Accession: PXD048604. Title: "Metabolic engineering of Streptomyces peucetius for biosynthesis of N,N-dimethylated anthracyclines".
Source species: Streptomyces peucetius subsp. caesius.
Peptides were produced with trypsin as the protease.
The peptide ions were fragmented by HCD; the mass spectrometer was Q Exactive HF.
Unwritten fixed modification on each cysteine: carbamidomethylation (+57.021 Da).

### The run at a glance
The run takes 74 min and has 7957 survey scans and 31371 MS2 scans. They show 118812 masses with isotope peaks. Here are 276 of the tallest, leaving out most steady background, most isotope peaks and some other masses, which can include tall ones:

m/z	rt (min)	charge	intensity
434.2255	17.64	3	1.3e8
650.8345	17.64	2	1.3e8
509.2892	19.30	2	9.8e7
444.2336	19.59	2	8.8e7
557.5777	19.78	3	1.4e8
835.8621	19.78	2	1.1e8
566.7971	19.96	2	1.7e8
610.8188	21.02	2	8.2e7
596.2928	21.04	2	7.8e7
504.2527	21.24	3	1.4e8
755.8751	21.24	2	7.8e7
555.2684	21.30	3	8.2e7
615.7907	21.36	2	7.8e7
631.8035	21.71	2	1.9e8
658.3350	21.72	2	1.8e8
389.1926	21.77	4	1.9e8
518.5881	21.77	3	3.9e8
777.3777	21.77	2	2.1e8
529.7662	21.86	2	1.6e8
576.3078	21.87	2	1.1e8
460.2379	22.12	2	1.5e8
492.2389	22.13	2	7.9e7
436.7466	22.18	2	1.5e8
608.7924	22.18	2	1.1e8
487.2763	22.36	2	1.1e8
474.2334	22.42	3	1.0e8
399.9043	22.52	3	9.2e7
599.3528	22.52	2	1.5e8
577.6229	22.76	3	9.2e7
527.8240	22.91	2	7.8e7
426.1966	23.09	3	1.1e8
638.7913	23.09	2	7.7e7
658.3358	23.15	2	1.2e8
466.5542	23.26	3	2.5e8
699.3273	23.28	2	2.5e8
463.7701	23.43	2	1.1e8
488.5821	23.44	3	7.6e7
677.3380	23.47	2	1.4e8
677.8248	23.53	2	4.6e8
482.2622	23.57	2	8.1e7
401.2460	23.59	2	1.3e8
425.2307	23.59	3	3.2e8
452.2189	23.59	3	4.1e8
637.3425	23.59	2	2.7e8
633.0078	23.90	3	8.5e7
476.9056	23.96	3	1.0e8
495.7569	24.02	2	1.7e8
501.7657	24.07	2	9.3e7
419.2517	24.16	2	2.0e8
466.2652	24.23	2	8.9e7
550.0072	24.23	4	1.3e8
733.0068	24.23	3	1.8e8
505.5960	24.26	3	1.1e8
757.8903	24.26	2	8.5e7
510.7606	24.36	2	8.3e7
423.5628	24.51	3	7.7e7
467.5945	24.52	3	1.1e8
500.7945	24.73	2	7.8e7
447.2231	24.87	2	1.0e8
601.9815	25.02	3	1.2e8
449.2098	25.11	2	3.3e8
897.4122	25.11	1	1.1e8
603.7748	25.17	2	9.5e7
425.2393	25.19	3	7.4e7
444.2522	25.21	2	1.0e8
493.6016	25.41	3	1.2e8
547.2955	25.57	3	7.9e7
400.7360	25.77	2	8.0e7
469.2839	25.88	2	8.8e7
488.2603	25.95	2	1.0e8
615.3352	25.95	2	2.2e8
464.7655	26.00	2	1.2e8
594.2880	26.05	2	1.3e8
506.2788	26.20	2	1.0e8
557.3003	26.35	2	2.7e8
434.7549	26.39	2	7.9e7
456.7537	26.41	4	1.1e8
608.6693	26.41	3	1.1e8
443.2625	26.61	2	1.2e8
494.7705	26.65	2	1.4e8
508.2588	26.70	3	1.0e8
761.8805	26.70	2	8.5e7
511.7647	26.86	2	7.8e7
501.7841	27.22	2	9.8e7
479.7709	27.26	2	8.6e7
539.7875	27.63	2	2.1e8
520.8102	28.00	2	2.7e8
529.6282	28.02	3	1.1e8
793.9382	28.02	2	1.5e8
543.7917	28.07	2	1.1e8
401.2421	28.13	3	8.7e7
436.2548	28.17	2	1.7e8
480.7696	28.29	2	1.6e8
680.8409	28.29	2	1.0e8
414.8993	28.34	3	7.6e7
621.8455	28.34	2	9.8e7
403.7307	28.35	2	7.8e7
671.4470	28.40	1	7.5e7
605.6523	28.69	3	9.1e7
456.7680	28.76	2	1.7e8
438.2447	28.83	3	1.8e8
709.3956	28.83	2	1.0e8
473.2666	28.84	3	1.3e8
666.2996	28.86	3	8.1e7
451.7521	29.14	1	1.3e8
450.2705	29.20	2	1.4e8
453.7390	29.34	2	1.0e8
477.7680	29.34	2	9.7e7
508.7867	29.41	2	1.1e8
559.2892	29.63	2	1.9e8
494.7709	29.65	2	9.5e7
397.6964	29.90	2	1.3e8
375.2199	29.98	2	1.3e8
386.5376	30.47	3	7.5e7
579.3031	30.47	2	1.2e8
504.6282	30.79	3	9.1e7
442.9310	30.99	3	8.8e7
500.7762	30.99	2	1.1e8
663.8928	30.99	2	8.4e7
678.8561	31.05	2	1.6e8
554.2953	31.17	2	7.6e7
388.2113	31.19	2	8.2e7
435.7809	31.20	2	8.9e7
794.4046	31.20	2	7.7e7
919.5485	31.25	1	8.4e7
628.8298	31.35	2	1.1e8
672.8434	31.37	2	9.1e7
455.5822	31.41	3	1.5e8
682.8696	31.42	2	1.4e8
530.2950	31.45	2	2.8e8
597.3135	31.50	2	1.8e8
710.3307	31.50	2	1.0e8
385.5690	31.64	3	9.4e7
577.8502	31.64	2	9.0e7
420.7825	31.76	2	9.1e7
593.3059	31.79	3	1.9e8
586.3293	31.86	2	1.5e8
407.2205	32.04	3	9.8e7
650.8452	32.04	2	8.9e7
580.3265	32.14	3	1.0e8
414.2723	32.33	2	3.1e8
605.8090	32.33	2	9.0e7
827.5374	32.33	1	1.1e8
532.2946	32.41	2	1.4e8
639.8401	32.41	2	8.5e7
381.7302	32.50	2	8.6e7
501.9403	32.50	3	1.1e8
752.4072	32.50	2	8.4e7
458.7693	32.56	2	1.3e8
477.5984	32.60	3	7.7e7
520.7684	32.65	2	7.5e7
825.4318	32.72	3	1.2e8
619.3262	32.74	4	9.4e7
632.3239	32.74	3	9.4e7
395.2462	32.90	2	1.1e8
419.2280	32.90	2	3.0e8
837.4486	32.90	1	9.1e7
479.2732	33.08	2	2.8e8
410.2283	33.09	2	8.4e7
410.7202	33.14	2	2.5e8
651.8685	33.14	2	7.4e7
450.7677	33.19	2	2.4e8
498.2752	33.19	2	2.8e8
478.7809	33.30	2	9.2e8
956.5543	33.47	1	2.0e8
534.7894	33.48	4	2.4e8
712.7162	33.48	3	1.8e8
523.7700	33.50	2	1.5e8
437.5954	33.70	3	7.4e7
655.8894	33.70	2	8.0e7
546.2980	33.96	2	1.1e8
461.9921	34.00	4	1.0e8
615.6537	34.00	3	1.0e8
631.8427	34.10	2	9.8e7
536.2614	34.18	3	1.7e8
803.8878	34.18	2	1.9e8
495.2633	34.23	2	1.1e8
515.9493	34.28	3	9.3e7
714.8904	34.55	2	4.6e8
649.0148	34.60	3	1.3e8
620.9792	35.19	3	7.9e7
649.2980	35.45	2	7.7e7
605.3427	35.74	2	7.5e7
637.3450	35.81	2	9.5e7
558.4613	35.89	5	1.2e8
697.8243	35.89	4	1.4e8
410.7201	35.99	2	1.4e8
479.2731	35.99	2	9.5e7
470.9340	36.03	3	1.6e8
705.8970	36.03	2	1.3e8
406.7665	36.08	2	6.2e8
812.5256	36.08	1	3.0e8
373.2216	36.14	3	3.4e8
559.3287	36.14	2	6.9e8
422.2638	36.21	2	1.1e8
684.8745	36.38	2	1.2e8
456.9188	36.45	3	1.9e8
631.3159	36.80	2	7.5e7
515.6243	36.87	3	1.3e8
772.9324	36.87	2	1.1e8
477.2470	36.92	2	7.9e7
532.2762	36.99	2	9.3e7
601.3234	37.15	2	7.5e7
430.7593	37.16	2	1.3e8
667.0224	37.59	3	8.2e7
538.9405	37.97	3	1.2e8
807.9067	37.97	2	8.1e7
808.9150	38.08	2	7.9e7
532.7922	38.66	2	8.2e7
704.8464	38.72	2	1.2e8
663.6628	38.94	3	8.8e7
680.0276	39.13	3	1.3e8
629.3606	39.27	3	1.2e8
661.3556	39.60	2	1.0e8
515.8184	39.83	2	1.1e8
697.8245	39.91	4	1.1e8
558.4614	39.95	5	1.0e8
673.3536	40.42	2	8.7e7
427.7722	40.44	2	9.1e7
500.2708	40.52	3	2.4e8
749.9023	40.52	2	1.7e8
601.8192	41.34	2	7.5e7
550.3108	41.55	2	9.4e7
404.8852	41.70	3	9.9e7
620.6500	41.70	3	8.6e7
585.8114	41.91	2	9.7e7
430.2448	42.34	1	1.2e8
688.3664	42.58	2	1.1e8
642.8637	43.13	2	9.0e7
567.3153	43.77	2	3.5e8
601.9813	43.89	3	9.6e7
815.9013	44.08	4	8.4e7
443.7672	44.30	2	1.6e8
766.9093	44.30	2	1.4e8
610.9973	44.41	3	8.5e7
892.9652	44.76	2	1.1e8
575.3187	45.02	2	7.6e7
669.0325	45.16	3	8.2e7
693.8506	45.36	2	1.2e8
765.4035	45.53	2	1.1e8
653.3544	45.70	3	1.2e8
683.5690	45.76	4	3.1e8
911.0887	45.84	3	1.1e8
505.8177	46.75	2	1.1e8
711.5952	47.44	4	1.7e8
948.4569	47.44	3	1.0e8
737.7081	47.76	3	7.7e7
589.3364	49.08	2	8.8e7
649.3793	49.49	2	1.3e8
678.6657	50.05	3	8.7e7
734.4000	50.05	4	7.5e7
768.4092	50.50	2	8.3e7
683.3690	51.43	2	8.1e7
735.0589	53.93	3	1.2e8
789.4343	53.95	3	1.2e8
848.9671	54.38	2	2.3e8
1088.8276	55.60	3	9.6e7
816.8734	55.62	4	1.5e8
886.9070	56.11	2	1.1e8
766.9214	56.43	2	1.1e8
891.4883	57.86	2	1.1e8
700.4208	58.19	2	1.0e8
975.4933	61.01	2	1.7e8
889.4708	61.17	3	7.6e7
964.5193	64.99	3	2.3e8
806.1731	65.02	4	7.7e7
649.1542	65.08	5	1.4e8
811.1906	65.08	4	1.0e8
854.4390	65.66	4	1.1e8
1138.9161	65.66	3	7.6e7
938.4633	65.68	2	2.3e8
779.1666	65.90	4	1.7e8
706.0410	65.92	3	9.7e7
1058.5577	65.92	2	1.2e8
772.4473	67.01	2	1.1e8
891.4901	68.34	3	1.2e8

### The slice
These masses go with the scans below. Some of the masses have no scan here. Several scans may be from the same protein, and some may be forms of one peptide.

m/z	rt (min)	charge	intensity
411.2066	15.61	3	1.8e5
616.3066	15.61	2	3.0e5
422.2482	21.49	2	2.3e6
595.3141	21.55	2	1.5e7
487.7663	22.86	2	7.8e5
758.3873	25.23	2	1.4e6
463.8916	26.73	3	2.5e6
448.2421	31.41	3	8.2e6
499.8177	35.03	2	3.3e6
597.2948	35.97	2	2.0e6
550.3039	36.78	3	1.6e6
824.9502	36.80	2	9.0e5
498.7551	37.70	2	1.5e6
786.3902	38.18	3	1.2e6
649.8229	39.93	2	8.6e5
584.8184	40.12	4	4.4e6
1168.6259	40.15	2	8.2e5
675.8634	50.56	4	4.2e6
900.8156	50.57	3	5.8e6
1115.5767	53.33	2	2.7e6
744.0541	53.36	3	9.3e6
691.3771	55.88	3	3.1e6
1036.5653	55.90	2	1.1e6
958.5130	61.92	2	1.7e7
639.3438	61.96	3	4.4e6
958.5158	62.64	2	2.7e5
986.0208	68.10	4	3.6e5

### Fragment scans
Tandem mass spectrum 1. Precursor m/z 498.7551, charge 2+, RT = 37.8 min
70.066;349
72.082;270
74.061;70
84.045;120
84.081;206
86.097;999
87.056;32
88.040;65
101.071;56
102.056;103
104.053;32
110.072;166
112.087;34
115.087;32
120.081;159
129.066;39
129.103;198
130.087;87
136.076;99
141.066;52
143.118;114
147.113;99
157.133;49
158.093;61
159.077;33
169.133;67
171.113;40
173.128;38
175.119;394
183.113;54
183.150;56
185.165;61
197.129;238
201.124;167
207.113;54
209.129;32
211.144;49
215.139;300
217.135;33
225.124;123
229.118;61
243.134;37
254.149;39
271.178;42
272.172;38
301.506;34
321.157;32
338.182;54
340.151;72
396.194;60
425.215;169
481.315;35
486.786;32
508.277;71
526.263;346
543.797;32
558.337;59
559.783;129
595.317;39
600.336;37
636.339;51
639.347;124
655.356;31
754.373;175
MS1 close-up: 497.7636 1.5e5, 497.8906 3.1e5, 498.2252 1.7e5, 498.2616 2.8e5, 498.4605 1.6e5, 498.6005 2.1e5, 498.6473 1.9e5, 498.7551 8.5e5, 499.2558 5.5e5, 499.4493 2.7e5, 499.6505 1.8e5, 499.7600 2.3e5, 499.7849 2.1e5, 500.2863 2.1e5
Fragment annotation: 74.06 T immonium, 84.05 E-H2O immonium, 86.10 L/I immonium, 88.04 D immonium, 102.06 a1, 112.09 R-NH3 immonium, 136.08 Y immonium, 158.09 y1-NH3, 175.12 y1, 201.12 int. LD-CO, 215.14 a2, 225.12 b2-H2O, 229.12 int. LD, 243.13 b2, 321.16 y2-NH3, 338.18 y2, 340.15 b3-H2O, 425.22 y3, 526.26 y4, 639.35 y5, 754.37 y6
Best candidate: ELDLTSYR (99%)

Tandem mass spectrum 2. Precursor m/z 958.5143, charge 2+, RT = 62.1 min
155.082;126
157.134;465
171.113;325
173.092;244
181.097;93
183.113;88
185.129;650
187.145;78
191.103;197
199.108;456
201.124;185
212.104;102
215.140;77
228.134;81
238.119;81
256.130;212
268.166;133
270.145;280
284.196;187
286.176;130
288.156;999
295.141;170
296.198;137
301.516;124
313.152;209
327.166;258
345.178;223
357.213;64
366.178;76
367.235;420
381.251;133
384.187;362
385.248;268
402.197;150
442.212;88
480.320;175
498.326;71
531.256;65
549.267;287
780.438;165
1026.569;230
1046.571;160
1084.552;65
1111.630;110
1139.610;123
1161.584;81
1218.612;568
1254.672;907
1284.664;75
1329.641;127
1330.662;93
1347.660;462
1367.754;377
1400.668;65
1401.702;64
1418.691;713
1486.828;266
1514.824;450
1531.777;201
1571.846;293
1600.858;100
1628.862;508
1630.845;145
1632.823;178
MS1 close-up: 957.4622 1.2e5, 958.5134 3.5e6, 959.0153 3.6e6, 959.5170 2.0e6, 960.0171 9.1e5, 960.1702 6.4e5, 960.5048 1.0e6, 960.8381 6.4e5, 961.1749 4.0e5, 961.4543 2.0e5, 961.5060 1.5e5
Fragment annotation: 155.08 int. GP, 157.13 a2, 171.11 int. PT-CO, 173.09 y2-H2O, 181.10 int. PT-H2O, 183.11 int. VT-H2O, 185.13 b2, 187.15 int. TL-CO, 191.10 y2, 199.11 int. PT, 201.12 int. VT, 212.10 int. GGP, 215.14 int. TL, 238.12 int. GPT-H2O, 256.13 int. GPT, 268.17 int. TLA-H2O, 270.15 y3-H2O, 284.20 b3, 286.18 int. TLA, 288.16 y3, 313.15 int. GGPT, 327.17 y4-H2O, 345.18 y4, 367.24 b4-H2O, 384.19 y5-H2O, 385.25 b4, 402.20 y5, 480.32 b5-H2O, 498.33 b5, 531.26 y6-H2O, 549.27 y6, 1046.57 y10, 1161.58 y11, 1218.61 y12, 1254.67 b12, 1329.64 y13-H2O, 1347.66 y13, 1367.75 b13, 1418.69 y14, 1486.83 a14, 1514.82 b14, 1531.78 y15, 1571.85 b15, 1628.86 b16, 1632.82 y16
Best candidate: AIVTLAEGDRIDIFGGPTA (99%)
Source protein: Large ribosomal subunit protein uL23 (rplW, A0ABY6IDU2)

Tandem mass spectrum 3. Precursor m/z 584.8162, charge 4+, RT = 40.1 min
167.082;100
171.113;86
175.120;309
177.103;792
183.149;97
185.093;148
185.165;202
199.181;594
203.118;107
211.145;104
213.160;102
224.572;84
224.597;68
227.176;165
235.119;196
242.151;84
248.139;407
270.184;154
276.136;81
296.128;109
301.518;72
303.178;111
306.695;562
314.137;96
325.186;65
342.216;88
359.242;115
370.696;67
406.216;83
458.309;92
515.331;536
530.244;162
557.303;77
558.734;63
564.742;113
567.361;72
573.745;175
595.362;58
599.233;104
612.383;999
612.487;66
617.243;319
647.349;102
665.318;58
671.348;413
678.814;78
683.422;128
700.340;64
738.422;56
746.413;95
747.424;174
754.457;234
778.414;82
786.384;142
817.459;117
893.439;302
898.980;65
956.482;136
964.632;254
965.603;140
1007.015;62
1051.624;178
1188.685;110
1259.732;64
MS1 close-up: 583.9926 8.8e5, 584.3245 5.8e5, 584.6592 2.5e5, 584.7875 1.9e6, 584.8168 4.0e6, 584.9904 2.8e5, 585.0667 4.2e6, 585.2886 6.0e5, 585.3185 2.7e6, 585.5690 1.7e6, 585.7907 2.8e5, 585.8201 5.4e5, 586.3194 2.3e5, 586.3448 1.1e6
Fragment annotation: 167.08 int. PS-H2O, 171.11 int. VA, 175.12 y1, 183.15 int. LP-CO, 185.09 int. PS, 199.18 a2, 211.15 int. LP, 227.18 b2, 235.12 int. PH, 296.13 int. PSE-H2O, 306.70 y6 2+, 314.14 int. PSE, 325.19 int. APGV, 342.22 y7 2+, 359.24 y3, 458.31 y4, 515.33 y5, 595.36 y6-NH3, 612.38 y6, 617.24 int. PSETSD, 683.42 y7, 738.42 y15-H2O 2+, 747.42 y15 2+, 754.46 y8, 898.98 y18 2+, 1007.02 y20 2+, 1051.62 y11, 1188.69 y12, 1259.73 y13
Best candidate: ILPSETSDPHAHSPLAAPGVALR (99%)

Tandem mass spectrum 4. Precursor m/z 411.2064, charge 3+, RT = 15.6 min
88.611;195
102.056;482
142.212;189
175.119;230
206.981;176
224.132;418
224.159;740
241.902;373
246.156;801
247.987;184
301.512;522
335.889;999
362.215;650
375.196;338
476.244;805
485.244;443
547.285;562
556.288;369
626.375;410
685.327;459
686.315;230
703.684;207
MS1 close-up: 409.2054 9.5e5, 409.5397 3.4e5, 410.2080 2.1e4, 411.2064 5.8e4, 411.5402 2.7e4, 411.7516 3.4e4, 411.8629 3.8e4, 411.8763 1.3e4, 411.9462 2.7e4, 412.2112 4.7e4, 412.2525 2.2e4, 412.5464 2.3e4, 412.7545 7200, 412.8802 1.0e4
Fragment annotation: 102.06 E immonium, 175.12 y1, 246.16 y2, 375.20 y3, 476.24 y4, 485.24 b5, 547.29 y5, 556.29 b6, 685.33 b7
Best candidate: AGRAEAEATEAR (99%)

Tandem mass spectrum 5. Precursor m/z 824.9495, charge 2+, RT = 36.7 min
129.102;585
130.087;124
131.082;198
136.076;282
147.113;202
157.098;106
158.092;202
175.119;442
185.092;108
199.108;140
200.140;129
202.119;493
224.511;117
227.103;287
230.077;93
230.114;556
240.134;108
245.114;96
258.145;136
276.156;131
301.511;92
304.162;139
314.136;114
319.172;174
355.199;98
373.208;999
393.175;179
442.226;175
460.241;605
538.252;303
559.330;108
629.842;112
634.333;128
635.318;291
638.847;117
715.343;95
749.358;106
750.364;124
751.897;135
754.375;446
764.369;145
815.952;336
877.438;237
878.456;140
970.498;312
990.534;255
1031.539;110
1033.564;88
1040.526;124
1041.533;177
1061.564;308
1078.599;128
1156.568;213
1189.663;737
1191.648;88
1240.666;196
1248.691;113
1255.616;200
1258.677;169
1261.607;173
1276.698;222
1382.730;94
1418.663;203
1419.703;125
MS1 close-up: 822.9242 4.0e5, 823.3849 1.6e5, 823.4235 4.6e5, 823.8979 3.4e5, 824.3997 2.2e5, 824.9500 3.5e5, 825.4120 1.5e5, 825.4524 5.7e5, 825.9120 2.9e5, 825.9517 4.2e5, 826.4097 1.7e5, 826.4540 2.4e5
Fragment annotation: 129.10 y1-H2O, 130.09 y1-NH3, 136.08 Y immonium, 147.11 y1, 157.10 int. SP-CO, 185.09 int. SP, 199.11 int. PE-CO, 200.14 int. AK, 227.10 int. PE, 258.15 y2-H2O, 276.16 y2, 314.14 int. SPE, 355.20 y3-H2O, 373.21 y3, 442.23 y4-H2O, 460.24 y4, 629.84 b11-H2O 2+, 635.32 b5, 638.85 b11 2+, 751.90 b13 2+, 764.37 b6, 815.95 precursor-H2O 2+, 877.44 b7, 990.53 b8, 1033.56 a9, 1061.56 b9, 1189.66 b10, 1248.69 a11, 1258.68 b11-H2O, 1276.70 b11
Best candidate: SIRYDELLAKSPEK (99%)

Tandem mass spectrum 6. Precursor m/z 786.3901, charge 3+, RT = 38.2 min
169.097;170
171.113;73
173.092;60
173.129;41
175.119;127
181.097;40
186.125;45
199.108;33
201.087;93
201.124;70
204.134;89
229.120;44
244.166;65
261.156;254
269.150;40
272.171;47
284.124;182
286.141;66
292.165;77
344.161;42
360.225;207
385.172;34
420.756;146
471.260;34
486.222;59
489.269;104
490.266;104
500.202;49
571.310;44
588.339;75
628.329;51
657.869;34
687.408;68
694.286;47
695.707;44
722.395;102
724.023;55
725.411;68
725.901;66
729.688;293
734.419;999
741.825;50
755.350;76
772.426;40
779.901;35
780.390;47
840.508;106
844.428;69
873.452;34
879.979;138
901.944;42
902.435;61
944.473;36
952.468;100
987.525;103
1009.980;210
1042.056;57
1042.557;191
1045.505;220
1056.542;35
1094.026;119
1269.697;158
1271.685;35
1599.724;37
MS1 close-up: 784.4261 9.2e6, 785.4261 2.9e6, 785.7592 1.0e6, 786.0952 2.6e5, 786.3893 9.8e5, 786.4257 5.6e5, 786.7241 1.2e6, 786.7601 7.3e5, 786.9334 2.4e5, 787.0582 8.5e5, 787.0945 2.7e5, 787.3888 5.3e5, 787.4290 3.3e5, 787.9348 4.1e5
Fragment annotation: 171.11 b2, 186.13 y2-H2O, 204.13 y2, 261.16 y3, 284.12 int. PAD, 286.14 int. EVG, 360.23 y4, 385.17 int. PADT, 471.26 y5-H2O, 489.27 y5, 500.20 int. PADTD, 571.31 y6-NH3, 588.34 y6, 657.87 y13 2+, 687.41 y7, 722.40 y14 2+, 729.69 y21 3+, 779.90 y15 2+, 780.39 precursor-H2O 3+, 844.43 y16 2+, 901.94 y17 2+, 952.47 y18 2+, 1009.98 y19 2+, 1045.51 y20 2+, 1094.03 y21 2+
Best candidate: AVPADTDEDEAGRETIVVEVGGK (99%)

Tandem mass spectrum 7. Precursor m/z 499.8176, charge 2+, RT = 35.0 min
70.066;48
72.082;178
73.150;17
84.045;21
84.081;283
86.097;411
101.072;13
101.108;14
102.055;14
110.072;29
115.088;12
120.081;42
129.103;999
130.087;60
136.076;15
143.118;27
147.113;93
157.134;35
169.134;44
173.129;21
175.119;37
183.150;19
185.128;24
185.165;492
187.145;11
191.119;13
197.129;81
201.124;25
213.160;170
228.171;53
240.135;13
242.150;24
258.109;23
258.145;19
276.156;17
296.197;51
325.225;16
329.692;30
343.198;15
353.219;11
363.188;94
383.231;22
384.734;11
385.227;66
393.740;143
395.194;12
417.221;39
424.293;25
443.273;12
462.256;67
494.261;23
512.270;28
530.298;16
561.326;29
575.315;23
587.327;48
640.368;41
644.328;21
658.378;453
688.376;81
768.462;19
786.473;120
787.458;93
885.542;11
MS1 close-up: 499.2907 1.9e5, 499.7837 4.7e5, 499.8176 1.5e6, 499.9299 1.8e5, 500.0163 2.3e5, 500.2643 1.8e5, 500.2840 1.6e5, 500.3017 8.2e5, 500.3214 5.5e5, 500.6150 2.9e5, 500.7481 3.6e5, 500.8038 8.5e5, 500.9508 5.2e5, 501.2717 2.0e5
Fragment annotation: 70.07 P immonium, 72.08 V immonium, 84.05 E-H2O immonium, 84.08 K-NH3 immonium, 86.10 L/I immonium, 101.11 K immonium, 102.06 E immonium, 129.10 y1-H2O, 130.09 y1-NH3, 147.11 y1, 169.13 int. PV-CO, 185.17 a2, 197.13 int. PV, 213.16 b2, 228.17 int. VK, 258.15 y2-H2O, 276.16 y2, 296.20 int. PVV, 325.23 int. VKP, 329.69 y6 2+, 363.19 y3, 383.23 int. PVVS, 384.73 y7-H2O 2+, 385.23 y7-NH3 2+, 393.74 y7 2+, 424.29 int. VKPV, 443.27 y8 2+, 462.26 y4, 512.27 int. PVVSE, 561.33 y5, 640.37 y6-H2O, 658.38 y6, 768.46 y7-H2O, 786.47 y7, 885.54 y8
Best candidate: LVKPVVSEK (99%)
Source protein: Large ribosomal subunit protein uL23 (rplW, A0ABY6IDU2)

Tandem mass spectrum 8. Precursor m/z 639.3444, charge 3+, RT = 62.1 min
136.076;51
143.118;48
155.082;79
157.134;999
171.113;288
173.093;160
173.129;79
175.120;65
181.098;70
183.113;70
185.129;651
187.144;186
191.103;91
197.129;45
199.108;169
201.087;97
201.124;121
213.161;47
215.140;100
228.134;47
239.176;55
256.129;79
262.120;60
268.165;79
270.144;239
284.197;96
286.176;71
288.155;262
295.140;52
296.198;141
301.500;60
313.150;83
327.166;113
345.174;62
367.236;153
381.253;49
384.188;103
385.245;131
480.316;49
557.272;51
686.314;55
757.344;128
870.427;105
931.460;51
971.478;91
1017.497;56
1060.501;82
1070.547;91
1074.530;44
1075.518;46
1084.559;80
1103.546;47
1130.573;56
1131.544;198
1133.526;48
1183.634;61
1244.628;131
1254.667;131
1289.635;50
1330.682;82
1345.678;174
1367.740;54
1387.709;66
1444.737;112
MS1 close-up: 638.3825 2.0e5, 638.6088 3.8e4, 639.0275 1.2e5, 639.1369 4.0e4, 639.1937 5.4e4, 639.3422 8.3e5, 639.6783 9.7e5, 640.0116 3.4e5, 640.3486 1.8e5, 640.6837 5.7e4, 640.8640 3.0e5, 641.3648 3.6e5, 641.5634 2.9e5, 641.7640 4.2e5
The same neutral mass as scan 2, in a different charge state and at about the same time. The peaks in common include scan 2's b2, b3, b4, b12, b13, y2, y3 and y4.
Fragment annotation: 155.08 int. GP, 157.13 a2, 171.11 int. PT-CO, 173.09 y2-H2O, 173.13 int. VT-CO, 181.10 int. PT-H2O, 183.11 int. VT-H2O, 185.13 b2, 187.14 int. TL-CO, 191.10 y2, 197.13 int. TL-H2O, 199.11 int. PT, 201.09 int. AE, 201.12 int. VT, 213.16 int. IV, 215.14 int. TL, 256.13 int. GPT, 262.12 int. FGG, 268.17 int. TLA-H2O, 270.14 y3-H2O, 284.20 b3, 286.18 int. TLA, 288.16 y3, 313.15 int. GGPT, 327.17 y4-H2O, 345.17 y4, 367.24 b4-H2O, 384.19 y5-H2O, 385.25 b4, 480.32 b5-H2O, 1254.67 b12, 1367.74 b13
Best candidate: AIVTLAEGDRIDIFGGPTA (90%)
Source protein: Large ribosomal subunit protein uL23 (rplW, A0ABY6IDU2)

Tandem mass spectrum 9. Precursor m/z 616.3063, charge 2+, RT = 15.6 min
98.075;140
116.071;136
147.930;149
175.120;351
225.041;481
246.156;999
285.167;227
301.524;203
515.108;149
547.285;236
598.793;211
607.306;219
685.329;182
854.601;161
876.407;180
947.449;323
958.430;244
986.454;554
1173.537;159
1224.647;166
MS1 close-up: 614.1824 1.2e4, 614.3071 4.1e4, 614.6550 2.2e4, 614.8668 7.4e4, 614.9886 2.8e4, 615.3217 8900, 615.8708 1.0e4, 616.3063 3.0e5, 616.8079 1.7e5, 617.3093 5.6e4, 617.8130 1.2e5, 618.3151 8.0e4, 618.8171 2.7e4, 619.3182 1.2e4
Same neutral mass as scan 4, at another charge and at about the same time. Recurring here: scan 4's b7, y1, y2 and y5.
Fragment annotation: 175.12 y1, 246.16 y2, 285.17 b3, 547.29 y5, 607.31 precursor-H2O 2+, 685.33 b7, 876.41 y8, 947.45 y9, 986.45 b10
Best candidate: AGRAEAEATEAR (90%)

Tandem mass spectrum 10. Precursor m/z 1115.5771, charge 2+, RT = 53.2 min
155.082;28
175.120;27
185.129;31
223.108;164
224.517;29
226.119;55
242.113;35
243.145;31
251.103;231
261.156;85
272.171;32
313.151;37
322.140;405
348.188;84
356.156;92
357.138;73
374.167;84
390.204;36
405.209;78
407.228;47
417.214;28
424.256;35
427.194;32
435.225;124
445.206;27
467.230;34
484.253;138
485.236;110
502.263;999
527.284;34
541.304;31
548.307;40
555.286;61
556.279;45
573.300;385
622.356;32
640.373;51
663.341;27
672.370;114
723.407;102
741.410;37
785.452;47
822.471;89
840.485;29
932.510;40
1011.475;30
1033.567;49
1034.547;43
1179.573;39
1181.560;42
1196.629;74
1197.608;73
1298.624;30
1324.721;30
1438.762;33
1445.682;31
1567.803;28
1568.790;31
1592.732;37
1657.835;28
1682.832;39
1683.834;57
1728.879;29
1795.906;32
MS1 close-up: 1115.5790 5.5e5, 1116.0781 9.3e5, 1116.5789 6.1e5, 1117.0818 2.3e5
Fragment annotation: 155.08 int. PG, 185.13 int. AL, 223.11 a2, 226.12 int. APG, 242.11 int. PGS, 243.15 y2-H2O, 251.10 b2, 261.16 y2, 313.15 int. APGS, 322.14 b3, 348.19 y3, 356.16 int. PGSN, 405.21 y4, 407.23 a4, 417.21 b4-H2O, 435.23 b4, 484.25 y5-H2O, 485.24 y5-NH3, 502.26 y5, 548.31 b5, 555.29 y6-H2O, 556.28 y6-NH3, 573.30 y6, 663.34 b6, 672.37 y7, 785.45 y8, 932.51 y9, 1033.57 y10, 1179.57 b10-H2O, 1196.63 y11, 1298.62 b11, 1324.72 y12, 1438.76 y13, 1445.68 b12, 1567.80 y14, 1657.84 b14, 1682.83 y15, 1683.83 y15 iso1, 1728.88 b15, 1795.91 y16
Best candidate: SYALLDENKYTFIVAPGSNK (99%)
Source protein: Large ribosomal subunit protein uL23 (rplW, A0ABY6IDU2)

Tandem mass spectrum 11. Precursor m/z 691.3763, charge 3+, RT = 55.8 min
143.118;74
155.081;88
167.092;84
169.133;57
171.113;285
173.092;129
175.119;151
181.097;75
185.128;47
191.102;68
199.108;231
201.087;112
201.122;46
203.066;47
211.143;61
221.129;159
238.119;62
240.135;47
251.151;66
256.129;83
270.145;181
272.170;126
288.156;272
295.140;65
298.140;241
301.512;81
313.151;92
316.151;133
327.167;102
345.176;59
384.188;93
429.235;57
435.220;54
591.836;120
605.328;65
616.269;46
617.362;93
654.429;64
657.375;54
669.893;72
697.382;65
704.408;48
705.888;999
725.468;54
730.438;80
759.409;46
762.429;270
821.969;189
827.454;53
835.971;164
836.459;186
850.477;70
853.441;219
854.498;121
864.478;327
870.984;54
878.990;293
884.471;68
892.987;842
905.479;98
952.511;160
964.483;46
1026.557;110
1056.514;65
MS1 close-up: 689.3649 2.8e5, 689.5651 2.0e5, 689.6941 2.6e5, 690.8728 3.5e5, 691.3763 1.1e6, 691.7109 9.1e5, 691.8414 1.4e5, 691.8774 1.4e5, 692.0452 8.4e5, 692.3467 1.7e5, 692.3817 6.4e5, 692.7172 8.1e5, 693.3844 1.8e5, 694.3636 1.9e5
Against scan 2, the neutral mass is about 156.09 Da heavier. Recurring here: that scan's y2, y3 and y4. Moved by the same mass: scan 2's b5 to 654.43 (b6 here).
Fragment annotation: 155.08 int. GP, 171.11 int. PT-CO, 173.09 y2-H2O, 181.10 int. PT-H2O, 185.13 int. AI, 191.10 y2, 199.11 int. PT, 201.09 int. AE, 201.12 int. VT, 238.12 int. GPT-H2O, 256.13 int. GPT, 270.15 y3-H2O, 288.16 y3, 313.15 int. GGPT, 327.17 y4-H2O, 345.18 y4, 384.19 y5-H2O, 591.84 b11 2+, 654.43 b6, 697.38 b13-NH3 2+, 705.89 b13 2+, 725.47 b7, 762.43 b14 2+, 827.45 b15-NH3 2+, 835.97 b15 2+, 854.50 b8, 864.48 b16 2+, 884.47 b17-NH3 2+, 892.99 b17 2+, 1026.56 b10
Best candidate: RAIVTLAEGDRIDIFGGPTA (99%)
Source protein: Large ribosomal subunit protein uL23 (rplW, A0ABY6IDU2)

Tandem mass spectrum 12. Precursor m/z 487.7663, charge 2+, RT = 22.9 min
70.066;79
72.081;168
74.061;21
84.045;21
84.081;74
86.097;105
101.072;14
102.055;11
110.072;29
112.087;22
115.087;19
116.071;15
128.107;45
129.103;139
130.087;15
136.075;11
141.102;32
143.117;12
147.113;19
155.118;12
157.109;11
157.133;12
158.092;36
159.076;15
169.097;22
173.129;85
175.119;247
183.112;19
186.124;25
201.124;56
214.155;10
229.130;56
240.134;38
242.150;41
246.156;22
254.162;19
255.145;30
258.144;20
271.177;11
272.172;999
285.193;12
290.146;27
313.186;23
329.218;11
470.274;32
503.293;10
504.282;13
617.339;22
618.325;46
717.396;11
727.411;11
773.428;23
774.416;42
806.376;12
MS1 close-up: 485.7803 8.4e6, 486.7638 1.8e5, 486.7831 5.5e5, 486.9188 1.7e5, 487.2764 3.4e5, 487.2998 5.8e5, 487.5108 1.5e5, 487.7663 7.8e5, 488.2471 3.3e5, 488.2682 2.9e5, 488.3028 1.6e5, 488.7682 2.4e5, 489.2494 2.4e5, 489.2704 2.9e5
Fragment annotation: 72.08 V immonium, 74.06 T immonium, 86.10 L/I immonium, 112.09 R-NH3 immonium, 157.11 y1-H2O, 158.09 y1-NH3, 173.13 a2, 175.12 y1, 183.11 b2-H2O, 201.12 b2, 240.13 b3-H2O, 258.14 b3, 290.15 y2, 504.28 y4, 618.33 y5, 717.40 y6, 774.42 y7
Best candidate: VTGVNTIN(deam)R (95%)
Source protein: Large ribosomal subunit protein uL23 (rplW, A0ABY6IDU2)

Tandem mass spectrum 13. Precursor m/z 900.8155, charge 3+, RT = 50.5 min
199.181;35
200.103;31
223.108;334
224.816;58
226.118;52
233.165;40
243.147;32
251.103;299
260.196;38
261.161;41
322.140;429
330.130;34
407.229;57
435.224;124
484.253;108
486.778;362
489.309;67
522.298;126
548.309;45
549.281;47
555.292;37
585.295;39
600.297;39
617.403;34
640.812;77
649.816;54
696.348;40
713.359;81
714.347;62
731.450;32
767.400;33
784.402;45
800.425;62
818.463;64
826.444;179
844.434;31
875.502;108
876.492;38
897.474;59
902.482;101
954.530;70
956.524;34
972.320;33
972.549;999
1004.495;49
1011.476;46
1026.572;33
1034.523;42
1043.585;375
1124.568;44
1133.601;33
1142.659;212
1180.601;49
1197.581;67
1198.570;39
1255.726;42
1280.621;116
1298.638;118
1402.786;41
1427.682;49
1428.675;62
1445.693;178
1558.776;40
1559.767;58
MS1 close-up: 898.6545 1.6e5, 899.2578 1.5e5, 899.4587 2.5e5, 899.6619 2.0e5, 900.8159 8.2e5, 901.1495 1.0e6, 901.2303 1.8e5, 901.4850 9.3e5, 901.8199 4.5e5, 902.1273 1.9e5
Compared with scan 10, this peptide measures about 470.29 Da heavier. Shared peaks include that scan's b2, b3, b4, b5, b11 and b12. Shifted by that mass: that scan's y2 to 731.45 (y6 here), y3 to 818.46 (y7 here), y4 to 875.50 (y8 here), y5 to 972.55 (y9 here), y6 to 1043.59 (y10 here).
Fragment annotation: 223.11 a2, 226.12 int. APG, 233.17 int. FI-CO, 243.15 int. NK, 251.10 b2, 260.20 y2, 261.16 int. FI, 322.14 b3, 407.23 a4, 435.22 b4, 484.25 int. PGSNK, 486.78 y9 2+, 489.31 y4, 522.30 y10 2+, 548.31 b5, 617.40 y5, 640.81 b11-H2O 2+, 649.82 b11 2+, 714.35 b12-H2O 2+, 731.45 y6, 818.46 y7, 875.50 y8, 954.53 y9-H2O, 972.55 y9, 1026.57 y10-NH3, 1034.52 b9, 1043.59 y10, 1133.60 y20 2+, 1142.66 y11, 1197.58 b10, 1255.73 y12, 1280.62 b11-H2O, 1298.64 b11, 1402.79 y13, 1427.68 b12-H2O, 1428.68 b12-NH3, 1445.69 b12, 1558.78 b13, 1559.77 b13 iso1
Best candidate: SYALLDENKYTFIVAPGSNKTQIK (99%)
Source protein: Large ribosomal subunit protein uL23 (rplW, A0ABY6IDU2)

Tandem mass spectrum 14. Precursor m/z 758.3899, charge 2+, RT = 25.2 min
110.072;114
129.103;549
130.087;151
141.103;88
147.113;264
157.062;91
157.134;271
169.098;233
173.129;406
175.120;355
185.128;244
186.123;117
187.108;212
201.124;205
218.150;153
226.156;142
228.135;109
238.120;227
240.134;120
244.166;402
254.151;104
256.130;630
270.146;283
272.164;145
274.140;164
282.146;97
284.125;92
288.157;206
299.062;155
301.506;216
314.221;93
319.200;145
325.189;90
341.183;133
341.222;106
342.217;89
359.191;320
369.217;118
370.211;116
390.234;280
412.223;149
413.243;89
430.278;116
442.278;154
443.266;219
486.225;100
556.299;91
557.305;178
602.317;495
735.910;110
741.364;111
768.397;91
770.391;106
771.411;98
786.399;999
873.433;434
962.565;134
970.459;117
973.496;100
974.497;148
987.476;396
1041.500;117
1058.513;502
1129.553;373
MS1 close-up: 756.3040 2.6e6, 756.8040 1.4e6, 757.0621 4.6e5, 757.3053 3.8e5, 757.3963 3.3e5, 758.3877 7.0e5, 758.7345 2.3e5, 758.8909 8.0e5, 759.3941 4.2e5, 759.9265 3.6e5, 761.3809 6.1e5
Fragment annotation: 129.10 y1-H2O, 130.09 y1-NH3, 147.11 y1, 157.13 int. LA-CO, 169.10 b2-H2O, 185.13 int. LA, 187.11 b2, 201.12 y2-NH3, 218.15 y2, 256.13 b3-H2O, 270.15 int. SSL-H2O, 274.14 b3, 282.15 int. PSP, 284.13 int. PDA, 288.16 int. SSL, 319.20 y3, 359.19 int. SSLA, 369.22 b4-H2O, 370.21 int. LAAN, 390.23 y4, 602.32 y6, 768.40 y8-H2O, 786.40 y8, 873.43 y9, 970.46 y10-NH3, 987.48 y10, 1058.51 y11, 1129.55 y12
Best candidate: VSSLAANSPSPDATAK (99%)

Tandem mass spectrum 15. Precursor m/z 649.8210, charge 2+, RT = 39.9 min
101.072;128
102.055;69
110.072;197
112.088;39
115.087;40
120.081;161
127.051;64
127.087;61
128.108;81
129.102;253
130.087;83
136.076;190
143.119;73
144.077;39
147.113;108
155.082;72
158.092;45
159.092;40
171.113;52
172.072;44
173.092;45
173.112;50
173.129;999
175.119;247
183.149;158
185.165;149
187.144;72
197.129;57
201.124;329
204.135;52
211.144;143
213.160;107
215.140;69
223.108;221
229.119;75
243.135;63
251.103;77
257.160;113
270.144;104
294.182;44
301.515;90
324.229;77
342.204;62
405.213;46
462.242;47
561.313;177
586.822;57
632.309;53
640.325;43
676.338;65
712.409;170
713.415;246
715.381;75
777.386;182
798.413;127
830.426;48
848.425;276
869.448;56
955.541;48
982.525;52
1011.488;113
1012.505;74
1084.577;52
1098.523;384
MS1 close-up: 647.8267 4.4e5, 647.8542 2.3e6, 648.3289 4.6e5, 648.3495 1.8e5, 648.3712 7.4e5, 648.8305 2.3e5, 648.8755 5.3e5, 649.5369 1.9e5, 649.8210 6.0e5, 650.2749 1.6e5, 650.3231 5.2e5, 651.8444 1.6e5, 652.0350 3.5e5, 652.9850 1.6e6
Fragment annotation: 112.09 R-NH3 immonium, 136.08 Y immonium, 155.08 int. AT-H2O, 158.09 y1-NH3, 159.09 W immonium, 173.09 int. AT, 173.13 a2, 175.12 y1, 201.12 b2, 223.11 int. SY-CO, 251.10 int. SY, 270.14 b3-H2O, 462.24 y3, 561.31 y4, 676.34 y5, 777.39 y6, 830.43 y7-H2O, 848.43 y7, 1011.49 y8, 1098.52 y9
Best candidate: TVSYATDVTWR (90%)

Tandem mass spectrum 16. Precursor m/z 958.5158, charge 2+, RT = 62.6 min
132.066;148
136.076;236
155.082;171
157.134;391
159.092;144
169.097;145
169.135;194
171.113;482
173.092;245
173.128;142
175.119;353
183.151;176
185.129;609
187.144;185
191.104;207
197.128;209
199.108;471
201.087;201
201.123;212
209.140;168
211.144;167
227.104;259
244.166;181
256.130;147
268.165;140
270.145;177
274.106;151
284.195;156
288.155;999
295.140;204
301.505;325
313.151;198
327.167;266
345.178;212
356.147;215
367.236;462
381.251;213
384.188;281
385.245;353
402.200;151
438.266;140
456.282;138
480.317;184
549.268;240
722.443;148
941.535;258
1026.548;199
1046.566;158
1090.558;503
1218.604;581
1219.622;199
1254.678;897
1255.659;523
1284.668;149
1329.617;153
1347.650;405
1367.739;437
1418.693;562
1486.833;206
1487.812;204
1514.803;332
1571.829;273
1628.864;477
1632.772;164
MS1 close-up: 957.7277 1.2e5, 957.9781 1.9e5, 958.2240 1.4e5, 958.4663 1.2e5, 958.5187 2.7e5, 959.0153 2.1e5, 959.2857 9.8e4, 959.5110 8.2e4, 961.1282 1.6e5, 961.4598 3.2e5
The same precursor as scan 2. Shared peaks include that scan's y3, y4, y5, y6, y10, y12, y13 and y14.
Fragment annotation: 155.08 int. GP, 157.13 a2, 171.11 int. PT-CO, 173.09 y2-H2O, 173.13 int. VT-CO, 185.13 b2, 191.10 y2, 199.11 int. PT, 201.09 int. AE, 201.12 int. VT, 256.13 int. GPT, 270.15 y3-H2O, 284.20 b3, 288.16 y3, 313.15 int. GGPT, 327.17 y4-H2O, 345.18 y4, 367.24 b4-H2O, 384.19 y5-H2O, 385.25 b4, 402.20 y5, 480.32 b5-H2O, 549.27 y6, 1026.55 b10, 1046.57 y10, 1218.60 y12, 1254.68 b12, 1347.65 y13, 1367.74 b13, 1418.69 y14, 1486.83 a14, 1514.80 b14, 1571.83 b15, 1628.86 b16
Best candidate: AIVTLAEGDRIDIFGGPTA (99%)
Source protein: Large ribosomal subunit protein uL23 (rplW, A0ABY6IDU2)

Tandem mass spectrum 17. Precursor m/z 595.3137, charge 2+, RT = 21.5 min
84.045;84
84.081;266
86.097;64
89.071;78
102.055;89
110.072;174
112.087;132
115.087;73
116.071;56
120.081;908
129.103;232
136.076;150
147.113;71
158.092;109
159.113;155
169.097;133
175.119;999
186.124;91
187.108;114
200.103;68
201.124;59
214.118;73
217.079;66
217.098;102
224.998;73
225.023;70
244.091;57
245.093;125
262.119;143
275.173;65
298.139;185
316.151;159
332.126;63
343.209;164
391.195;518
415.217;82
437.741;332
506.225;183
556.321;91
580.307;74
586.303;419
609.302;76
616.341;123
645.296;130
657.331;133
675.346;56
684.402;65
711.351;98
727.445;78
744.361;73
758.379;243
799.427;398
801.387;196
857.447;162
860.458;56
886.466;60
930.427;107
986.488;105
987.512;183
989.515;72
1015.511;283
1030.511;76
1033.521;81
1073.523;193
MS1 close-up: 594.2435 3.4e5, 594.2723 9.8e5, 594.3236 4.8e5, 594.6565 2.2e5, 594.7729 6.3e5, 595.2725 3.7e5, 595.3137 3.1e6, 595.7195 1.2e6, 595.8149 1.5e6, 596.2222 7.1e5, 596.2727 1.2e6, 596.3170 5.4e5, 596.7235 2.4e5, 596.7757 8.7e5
Fragment annotation: 84.05 E-H2O immonium, 86.10 L/I immonium, 102.06 E immonium, 112.09 R-NH3 immonium, 158.09 y1-NH3, 159.11 a2, 169.10 b2-H2O, 175.12 y1, 187.11 b2, 298.14 b3-H2O, 316.15 b3, 391.20 y3, 415.22 b4, 437.74 y7 2+, 506.23 y4, 586.30 precursor-H2O 2+, 645.30 y5-NH3, 684.40 b6, 758.38 y6-NH3, 799.43 b7, 857.45 y7-NH3, 886.47 b8, 986.49 y8-NH3, 987.51 a9, 1015.51 b9, 1073.52 y9-NH3
Best candidate: VSEVLRDSER (99%)
Further peaks fit a co-eluting peptide: FNEGSAGADAPR (2+, m/z 596.28): 262.12 b2, 343.21 y3, 657.33 y7, 744.36 y8, 801.39 y9, 930.43 y10

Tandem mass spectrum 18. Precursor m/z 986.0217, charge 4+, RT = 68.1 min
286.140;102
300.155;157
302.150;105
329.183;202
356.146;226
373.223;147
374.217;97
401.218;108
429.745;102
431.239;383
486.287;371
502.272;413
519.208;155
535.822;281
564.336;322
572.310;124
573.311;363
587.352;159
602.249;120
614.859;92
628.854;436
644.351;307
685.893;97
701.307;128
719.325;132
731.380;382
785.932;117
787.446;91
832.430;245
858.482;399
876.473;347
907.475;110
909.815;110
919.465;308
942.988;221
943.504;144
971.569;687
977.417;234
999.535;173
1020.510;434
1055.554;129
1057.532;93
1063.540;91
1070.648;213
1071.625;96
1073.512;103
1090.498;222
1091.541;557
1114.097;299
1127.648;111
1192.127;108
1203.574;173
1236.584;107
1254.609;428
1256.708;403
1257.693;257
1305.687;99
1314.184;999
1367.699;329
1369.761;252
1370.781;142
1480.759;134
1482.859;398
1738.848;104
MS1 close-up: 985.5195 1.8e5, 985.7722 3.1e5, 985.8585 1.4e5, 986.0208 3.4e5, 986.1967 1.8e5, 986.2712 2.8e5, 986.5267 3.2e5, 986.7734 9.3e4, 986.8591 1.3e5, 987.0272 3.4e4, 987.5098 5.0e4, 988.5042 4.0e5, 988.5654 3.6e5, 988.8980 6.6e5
Fragment annotation: 286.14 int. VGE, 300.16 int. GEL, 356.15 int. PEE, 374.22 y3, 429.75 b9 2+, 431.24 y4, 486.29 b10 2+, 502.27 y5, 519.21 int. PEEY, 535.82 b11 2+, 564.34 b12 2+, 573.31 y6, 628.85 b13 2+, 644.35 y7, 719.33 int. PEEYTV, 731.38 y8, 787.45 b8, 832.43 y9, 858.48 b9, 919.47 y10, 971.57 b10, 1020.51 y11, 1070.65 b11, 1073.51 y12-H2O, 1091.54 y12, 1127.65 b12, 1236.58 y13-H2O, 1254.61 y13, 1256.71 b13, 1367.70 y14, 1369.76 b14, 1480.76 y15, 1482.86 b15, 1738.85 y17
Best candidate: IATHPAPVALVGELLPEEYTVEEILYATSTSAAAGQAR at M+2 (99%)

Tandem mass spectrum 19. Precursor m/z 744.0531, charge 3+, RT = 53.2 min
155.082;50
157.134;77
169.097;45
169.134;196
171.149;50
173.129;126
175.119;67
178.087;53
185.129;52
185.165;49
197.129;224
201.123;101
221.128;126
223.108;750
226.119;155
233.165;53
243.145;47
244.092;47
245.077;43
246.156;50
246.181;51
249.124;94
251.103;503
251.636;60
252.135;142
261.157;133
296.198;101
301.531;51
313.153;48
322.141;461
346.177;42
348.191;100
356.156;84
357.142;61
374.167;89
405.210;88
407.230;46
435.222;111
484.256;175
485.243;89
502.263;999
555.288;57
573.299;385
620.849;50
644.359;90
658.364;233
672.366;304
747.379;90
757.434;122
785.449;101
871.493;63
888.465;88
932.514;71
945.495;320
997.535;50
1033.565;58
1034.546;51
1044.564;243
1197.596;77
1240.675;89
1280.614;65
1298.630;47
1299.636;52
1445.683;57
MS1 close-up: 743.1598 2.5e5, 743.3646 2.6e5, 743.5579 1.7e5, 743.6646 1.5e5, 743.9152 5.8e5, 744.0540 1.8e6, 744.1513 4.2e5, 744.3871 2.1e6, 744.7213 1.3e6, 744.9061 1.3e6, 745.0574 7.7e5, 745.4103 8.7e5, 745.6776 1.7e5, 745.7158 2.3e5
The same neutral mass as scan 10, at another charge and at about the same time. Shared peaks include scan 10's y3, y4, y5, y6, y7, y8, y9 and y10.
Fragment annotation: 155.08 int. PG, 157.13 int. AL-CO, 169.10 int. AP, 185.13 int. AL, 221.13 int. TF-CO, 223.11 a2, 226.12 int. APG, 243.15 y2-H2O, 244.09 int. EN, 245.08 int. DE, 249.12 int. TF, 251.10 b2, 251.64 y5 2+, 261.16 y2, 313.15 int. APGS, 322.14 b3, 348.19 y3, 356.16 int. PGSN, 405.21 y4, 407.23 a4, 435.22 b4, 484.26 y5-H2O, 485.24 y5-NH3, 502.26 y5, 555.29 y6-H2O, 573.30 y6, 672.37 y7, 785.45 y8, 932.51 y9, 1033.57 y10, 1197.60 b10, 1280.61 b11-H2O, 1298.63 b11, 1299.64 b11 iso1, 1445.68 b12
Best candidate: SYALLDENKYTFIVAPGSNK (99%)
Source protein: Large ribosomal subunit protein uL23 (rplW, A0ABY6IDU2)

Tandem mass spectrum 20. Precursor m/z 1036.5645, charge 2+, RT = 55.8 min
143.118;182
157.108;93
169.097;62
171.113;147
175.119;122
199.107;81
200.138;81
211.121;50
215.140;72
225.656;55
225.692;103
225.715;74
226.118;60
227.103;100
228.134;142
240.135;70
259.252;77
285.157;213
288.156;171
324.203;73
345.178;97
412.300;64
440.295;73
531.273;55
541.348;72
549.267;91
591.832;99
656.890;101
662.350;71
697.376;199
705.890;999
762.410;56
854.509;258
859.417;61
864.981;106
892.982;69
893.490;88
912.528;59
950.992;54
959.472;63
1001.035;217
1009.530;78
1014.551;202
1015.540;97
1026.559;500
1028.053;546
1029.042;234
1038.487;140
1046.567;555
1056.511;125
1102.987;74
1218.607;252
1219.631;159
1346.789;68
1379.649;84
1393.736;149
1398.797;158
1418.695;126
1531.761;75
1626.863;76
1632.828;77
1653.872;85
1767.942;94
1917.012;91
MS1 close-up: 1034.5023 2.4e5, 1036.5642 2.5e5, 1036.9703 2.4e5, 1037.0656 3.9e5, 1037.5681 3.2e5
Same neutral mass as scan 11, at another charge and at about the same time. Recurring here: that scan's b8, b10, b11 2+, b13 2+, b17 2+, y3 and y4.
Fragment annotation: 171.11 int. PT-CO, 199.11 int. PT, 211.12 b2-NH3, 215.14 int. TL, 288.16 y3, 324.20 b3-NH3, 345.18 y4, 440.30 b4, 541.35 b5, 549.27 y6, 591.83 b11 2+, 662.35 y7, 697.38 b13-NH3 2+, 705.89 b13 2+, 854.51 b8, 892.98 b17 2+, 893.49 b17 2+ iso1, 1009.53 b10-NH3, 1026.56 b10, 1028.05 precursor-NH3 2+, 1046.57 y10, 1218.61 y12, 1393.74 b13-NH3, 1418.70 y14, 1531.76 y15, 1632.83 y16, 1767.94 b17-NH3
Best candidate: RAIVTLAEGDRIDIFGGPTA (99%)
Source protein: Large ribosomal subunit protein uL23 (rplW, A0ABY6IDU2)

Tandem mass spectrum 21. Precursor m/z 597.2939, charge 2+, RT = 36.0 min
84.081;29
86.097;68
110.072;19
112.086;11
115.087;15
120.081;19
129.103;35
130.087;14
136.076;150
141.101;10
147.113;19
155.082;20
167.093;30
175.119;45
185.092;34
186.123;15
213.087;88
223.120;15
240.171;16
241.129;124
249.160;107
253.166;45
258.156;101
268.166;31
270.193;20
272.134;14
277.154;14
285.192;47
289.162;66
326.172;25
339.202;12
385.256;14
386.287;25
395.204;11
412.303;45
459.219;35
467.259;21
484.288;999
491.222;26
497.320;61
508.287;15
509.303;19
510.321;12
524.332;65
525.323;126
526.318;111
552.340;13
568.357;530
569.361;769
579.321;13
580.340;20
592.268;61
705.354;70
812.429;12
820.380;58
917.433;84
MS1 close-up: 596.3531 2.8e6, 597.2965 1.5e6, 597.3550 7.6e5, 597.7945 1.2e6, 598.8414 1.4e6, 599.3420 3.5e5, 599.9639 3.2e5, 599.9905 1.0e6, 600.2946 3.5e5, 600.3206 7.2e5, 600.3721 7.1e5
Fragment annotation: 86.10 L/I immonium, 112.09 R-NH3 immonium, 136.08 Y immonium, 175.12 y1, 249.16 a2, 272.13 y2-NH3, 277.15 b2, 289.16 y2, 459.22 y8 2+, 491.22 y4, 592.27 y5, 705.35 y6, 820.38 y7, 917.43 y8
Best candidate: YLPDLTSDNR (99%)

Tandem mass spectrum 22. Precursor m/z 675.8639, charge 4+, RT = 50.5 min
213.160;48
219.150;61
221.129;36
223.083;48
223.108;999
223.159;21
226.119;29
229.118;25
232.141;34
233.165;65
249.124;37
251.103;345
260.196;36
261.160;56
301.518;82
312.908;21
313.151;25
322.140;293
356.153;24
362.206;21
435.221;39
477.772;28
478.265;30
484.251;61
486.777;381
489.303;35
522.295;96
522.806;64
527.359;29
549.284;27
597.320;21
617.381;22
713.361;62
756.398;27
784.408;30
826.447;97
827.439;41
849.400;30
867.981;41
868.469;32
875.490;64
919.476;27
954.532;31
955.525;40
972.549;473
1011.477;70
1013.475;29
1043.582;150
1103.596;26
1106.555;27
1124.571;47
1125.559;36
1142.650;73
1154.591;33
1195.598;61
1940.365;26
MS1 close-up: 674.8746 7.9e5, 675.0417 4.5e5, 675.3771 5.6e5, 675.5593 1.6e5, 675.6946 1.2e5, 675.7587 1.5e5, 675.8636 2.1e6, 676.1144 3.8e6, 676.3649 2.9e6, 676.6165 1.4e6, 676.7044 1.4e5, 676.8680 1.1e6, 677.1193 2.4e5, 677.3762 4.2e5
Same neutral mass as scan 13, at another charge and at about the same time. Shared peaks include scan 13's y2, y4, y8, y9, y9 2+, y10, y10 2+ and y11.
Fragment annotation: 213.16 int. IV, 221.13 int. TF-CO, 223.11 a2, 226.12 int. APG, 229.12 int. LD, 233.17 int. FI-CO, 249.12 int. TF, 251.10 b2, 260.20 y2, 261.16 int. FI, 313.15 int. APGS, 322.14 b3, 356.15 int. PGSN, 362.21 int. TFI, 435.22 b4, 477.77 y9-H2O 2+, 478.27 y9-NH3 2+, 484.25 int. PGSNK, 486.78 y9 2+, 489.30 y4, 522.30 y10 2+, 875.49 y8, 954.53 y9-H2O, 955.53 y9-NH3, 972.55 y9, 1043.58 y10, 1106.56 b20 2+, 1142.65 y11
Best candidate: SYALLDENKYTFIVAPGSNKTQIK (90%)
Source protein: Large ribosomal subunit protein uL23 (rplW, A0ABY6IDU2)

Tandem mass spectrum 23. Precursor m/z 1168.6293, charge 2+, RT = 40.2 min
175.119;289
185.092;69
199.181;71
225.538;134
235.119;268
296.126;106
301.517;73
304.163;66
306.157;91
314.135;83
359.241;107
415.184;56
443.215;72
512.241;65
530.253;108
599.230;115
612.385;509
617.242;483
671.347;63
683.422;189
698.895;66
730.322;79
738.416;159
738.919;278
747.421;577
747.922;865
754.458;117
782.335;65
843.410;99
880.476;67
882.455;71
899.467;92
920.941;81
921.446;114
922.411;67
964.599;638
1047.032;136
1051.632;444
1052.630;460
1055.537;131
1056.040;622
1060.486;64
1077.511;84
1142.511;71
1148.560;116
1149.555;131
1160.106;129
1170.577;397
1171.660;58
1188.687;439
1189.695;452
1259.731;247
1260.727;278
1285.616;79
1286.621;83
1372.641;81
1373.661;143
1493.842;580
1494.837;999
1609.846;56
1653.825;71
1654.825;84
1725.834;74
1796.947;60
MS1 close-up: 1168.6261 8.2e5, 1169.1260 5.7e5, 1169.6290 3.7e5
The same neutral mass as scan 3, at another charge and at about the same time. The peaks in common include that scan's y3, y6, y7, y8, y11, y12, y13 and y15 2+.
Fragment annotation: 175.12 y1, 185.09 int. PS, 199.18 a2, 235.12 int. PH, 296.13 int. PSE-H2O, 306.16 int. PHA, 314.14 int. PSE, 359.24 y3, 415.18 int. PSET, 443.22 int. PHAH, 612.39 y6, 617.24 int. PSETSD, 683.42 y7, 698.90 y14 2+, 738.42 y15-H2O 2+, 738.92 y15-H2O 2+ iso1, 747.42 y15 2+, 747.92 y15 2+ iso1, 754.46 y8, 843.41 b8, 964.60 y10, 1047.03 y21-NH3 2+, 1051.63 y11, 1052.63 y11 iso1, 1055.54 y21 2+, 1148.56 b11, 1149.56 b11 iso1, 1160.11 precursor-NH3 2+, 1171.66 y12-NH3, 1188.69 y12, 1189.70 y12 iso1, 1259.73 y13, 1260.73 y13 iso1, 1285.62 b12, 1286.62 b12 iso1, 1372.64 b13, 1493.84 y15, 1494.84 y15 iso1, 1653.83 b16, 1654.83 b16 iso1, 1796.95 y18
Best candidate: ILPSETSDPHAHSPLAAPGVALR (99%)

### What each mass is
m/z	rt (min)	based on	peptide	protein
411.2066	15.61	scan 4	AGRAEAEATEAR	-
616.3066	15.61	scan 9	AGRAEAEATEAR	-
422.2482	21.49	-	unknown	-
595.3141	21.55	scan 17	VSEVLRDSER	-
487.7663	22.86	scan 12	VTGVNTIN(deam)R	rplW
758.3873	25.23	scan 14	VSSLAANSPSPDATAK	-
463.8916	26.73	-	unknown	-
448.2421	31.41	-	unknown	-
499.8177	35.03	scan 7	LVKPVVSEK	rplW
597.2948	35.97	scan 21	YLPDLTSDNR	-
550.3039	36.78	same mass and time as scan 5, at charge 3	SIRYDELLAKSPEK	-
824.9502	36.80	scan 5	SIRYDELLAKSPEK	-
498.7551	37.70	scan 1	ELDLTSYR	-
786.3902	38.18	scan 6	AVPADTDEDEAGRETIVVEVGGK	-
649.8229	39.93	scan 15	TVSYATDVTWR	-
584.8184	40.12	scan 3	ILPSETSDPHAHSPLAAPGVALR	-
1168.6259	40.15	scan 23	ILPSETSDPHAHSPLAAPGVALR	-
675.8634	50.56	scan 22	SYALLDENKYTFIVAPGSNKTQIK	rplW
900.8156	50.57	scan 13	SYALLDENKYTFIVAPGSNKTQIK	rplW
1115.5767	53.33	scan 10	SYALLDENKYTFIVAPGSNK	rplW
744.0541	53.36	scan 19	SYALLDENKYTFIVAPGSNK	rplW
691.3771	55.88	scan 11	RAIVTLAEGDRIDIFGGPTA	rplW
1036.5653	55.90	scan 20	RAIVTLAEGDRIDIFGGPTA	rplW
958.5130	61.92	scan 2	AIVTLAEGDRIDIFGGPTA	rplW
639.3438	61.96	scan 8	AIVTLAEGDRIDIFGGPTA	rplW
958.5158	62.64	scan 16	AIVTLAEGDRIDIFGGPTA	rplW
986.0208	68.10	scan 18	IATHPAPVALVGELLPEEYTVEEILYATSTSAAAGQAR at M+2	-

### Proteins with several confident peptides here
- Scans 2, 7, 8, 10, 11, 12, 13, 16, 19, 20 and 22: 6 peptides of Large ribosomal subunit protein uL23 (rplW, A0ABY6IDU2). These scans cover residues 18-50, 61-69 and 88-107 of its 107 residues.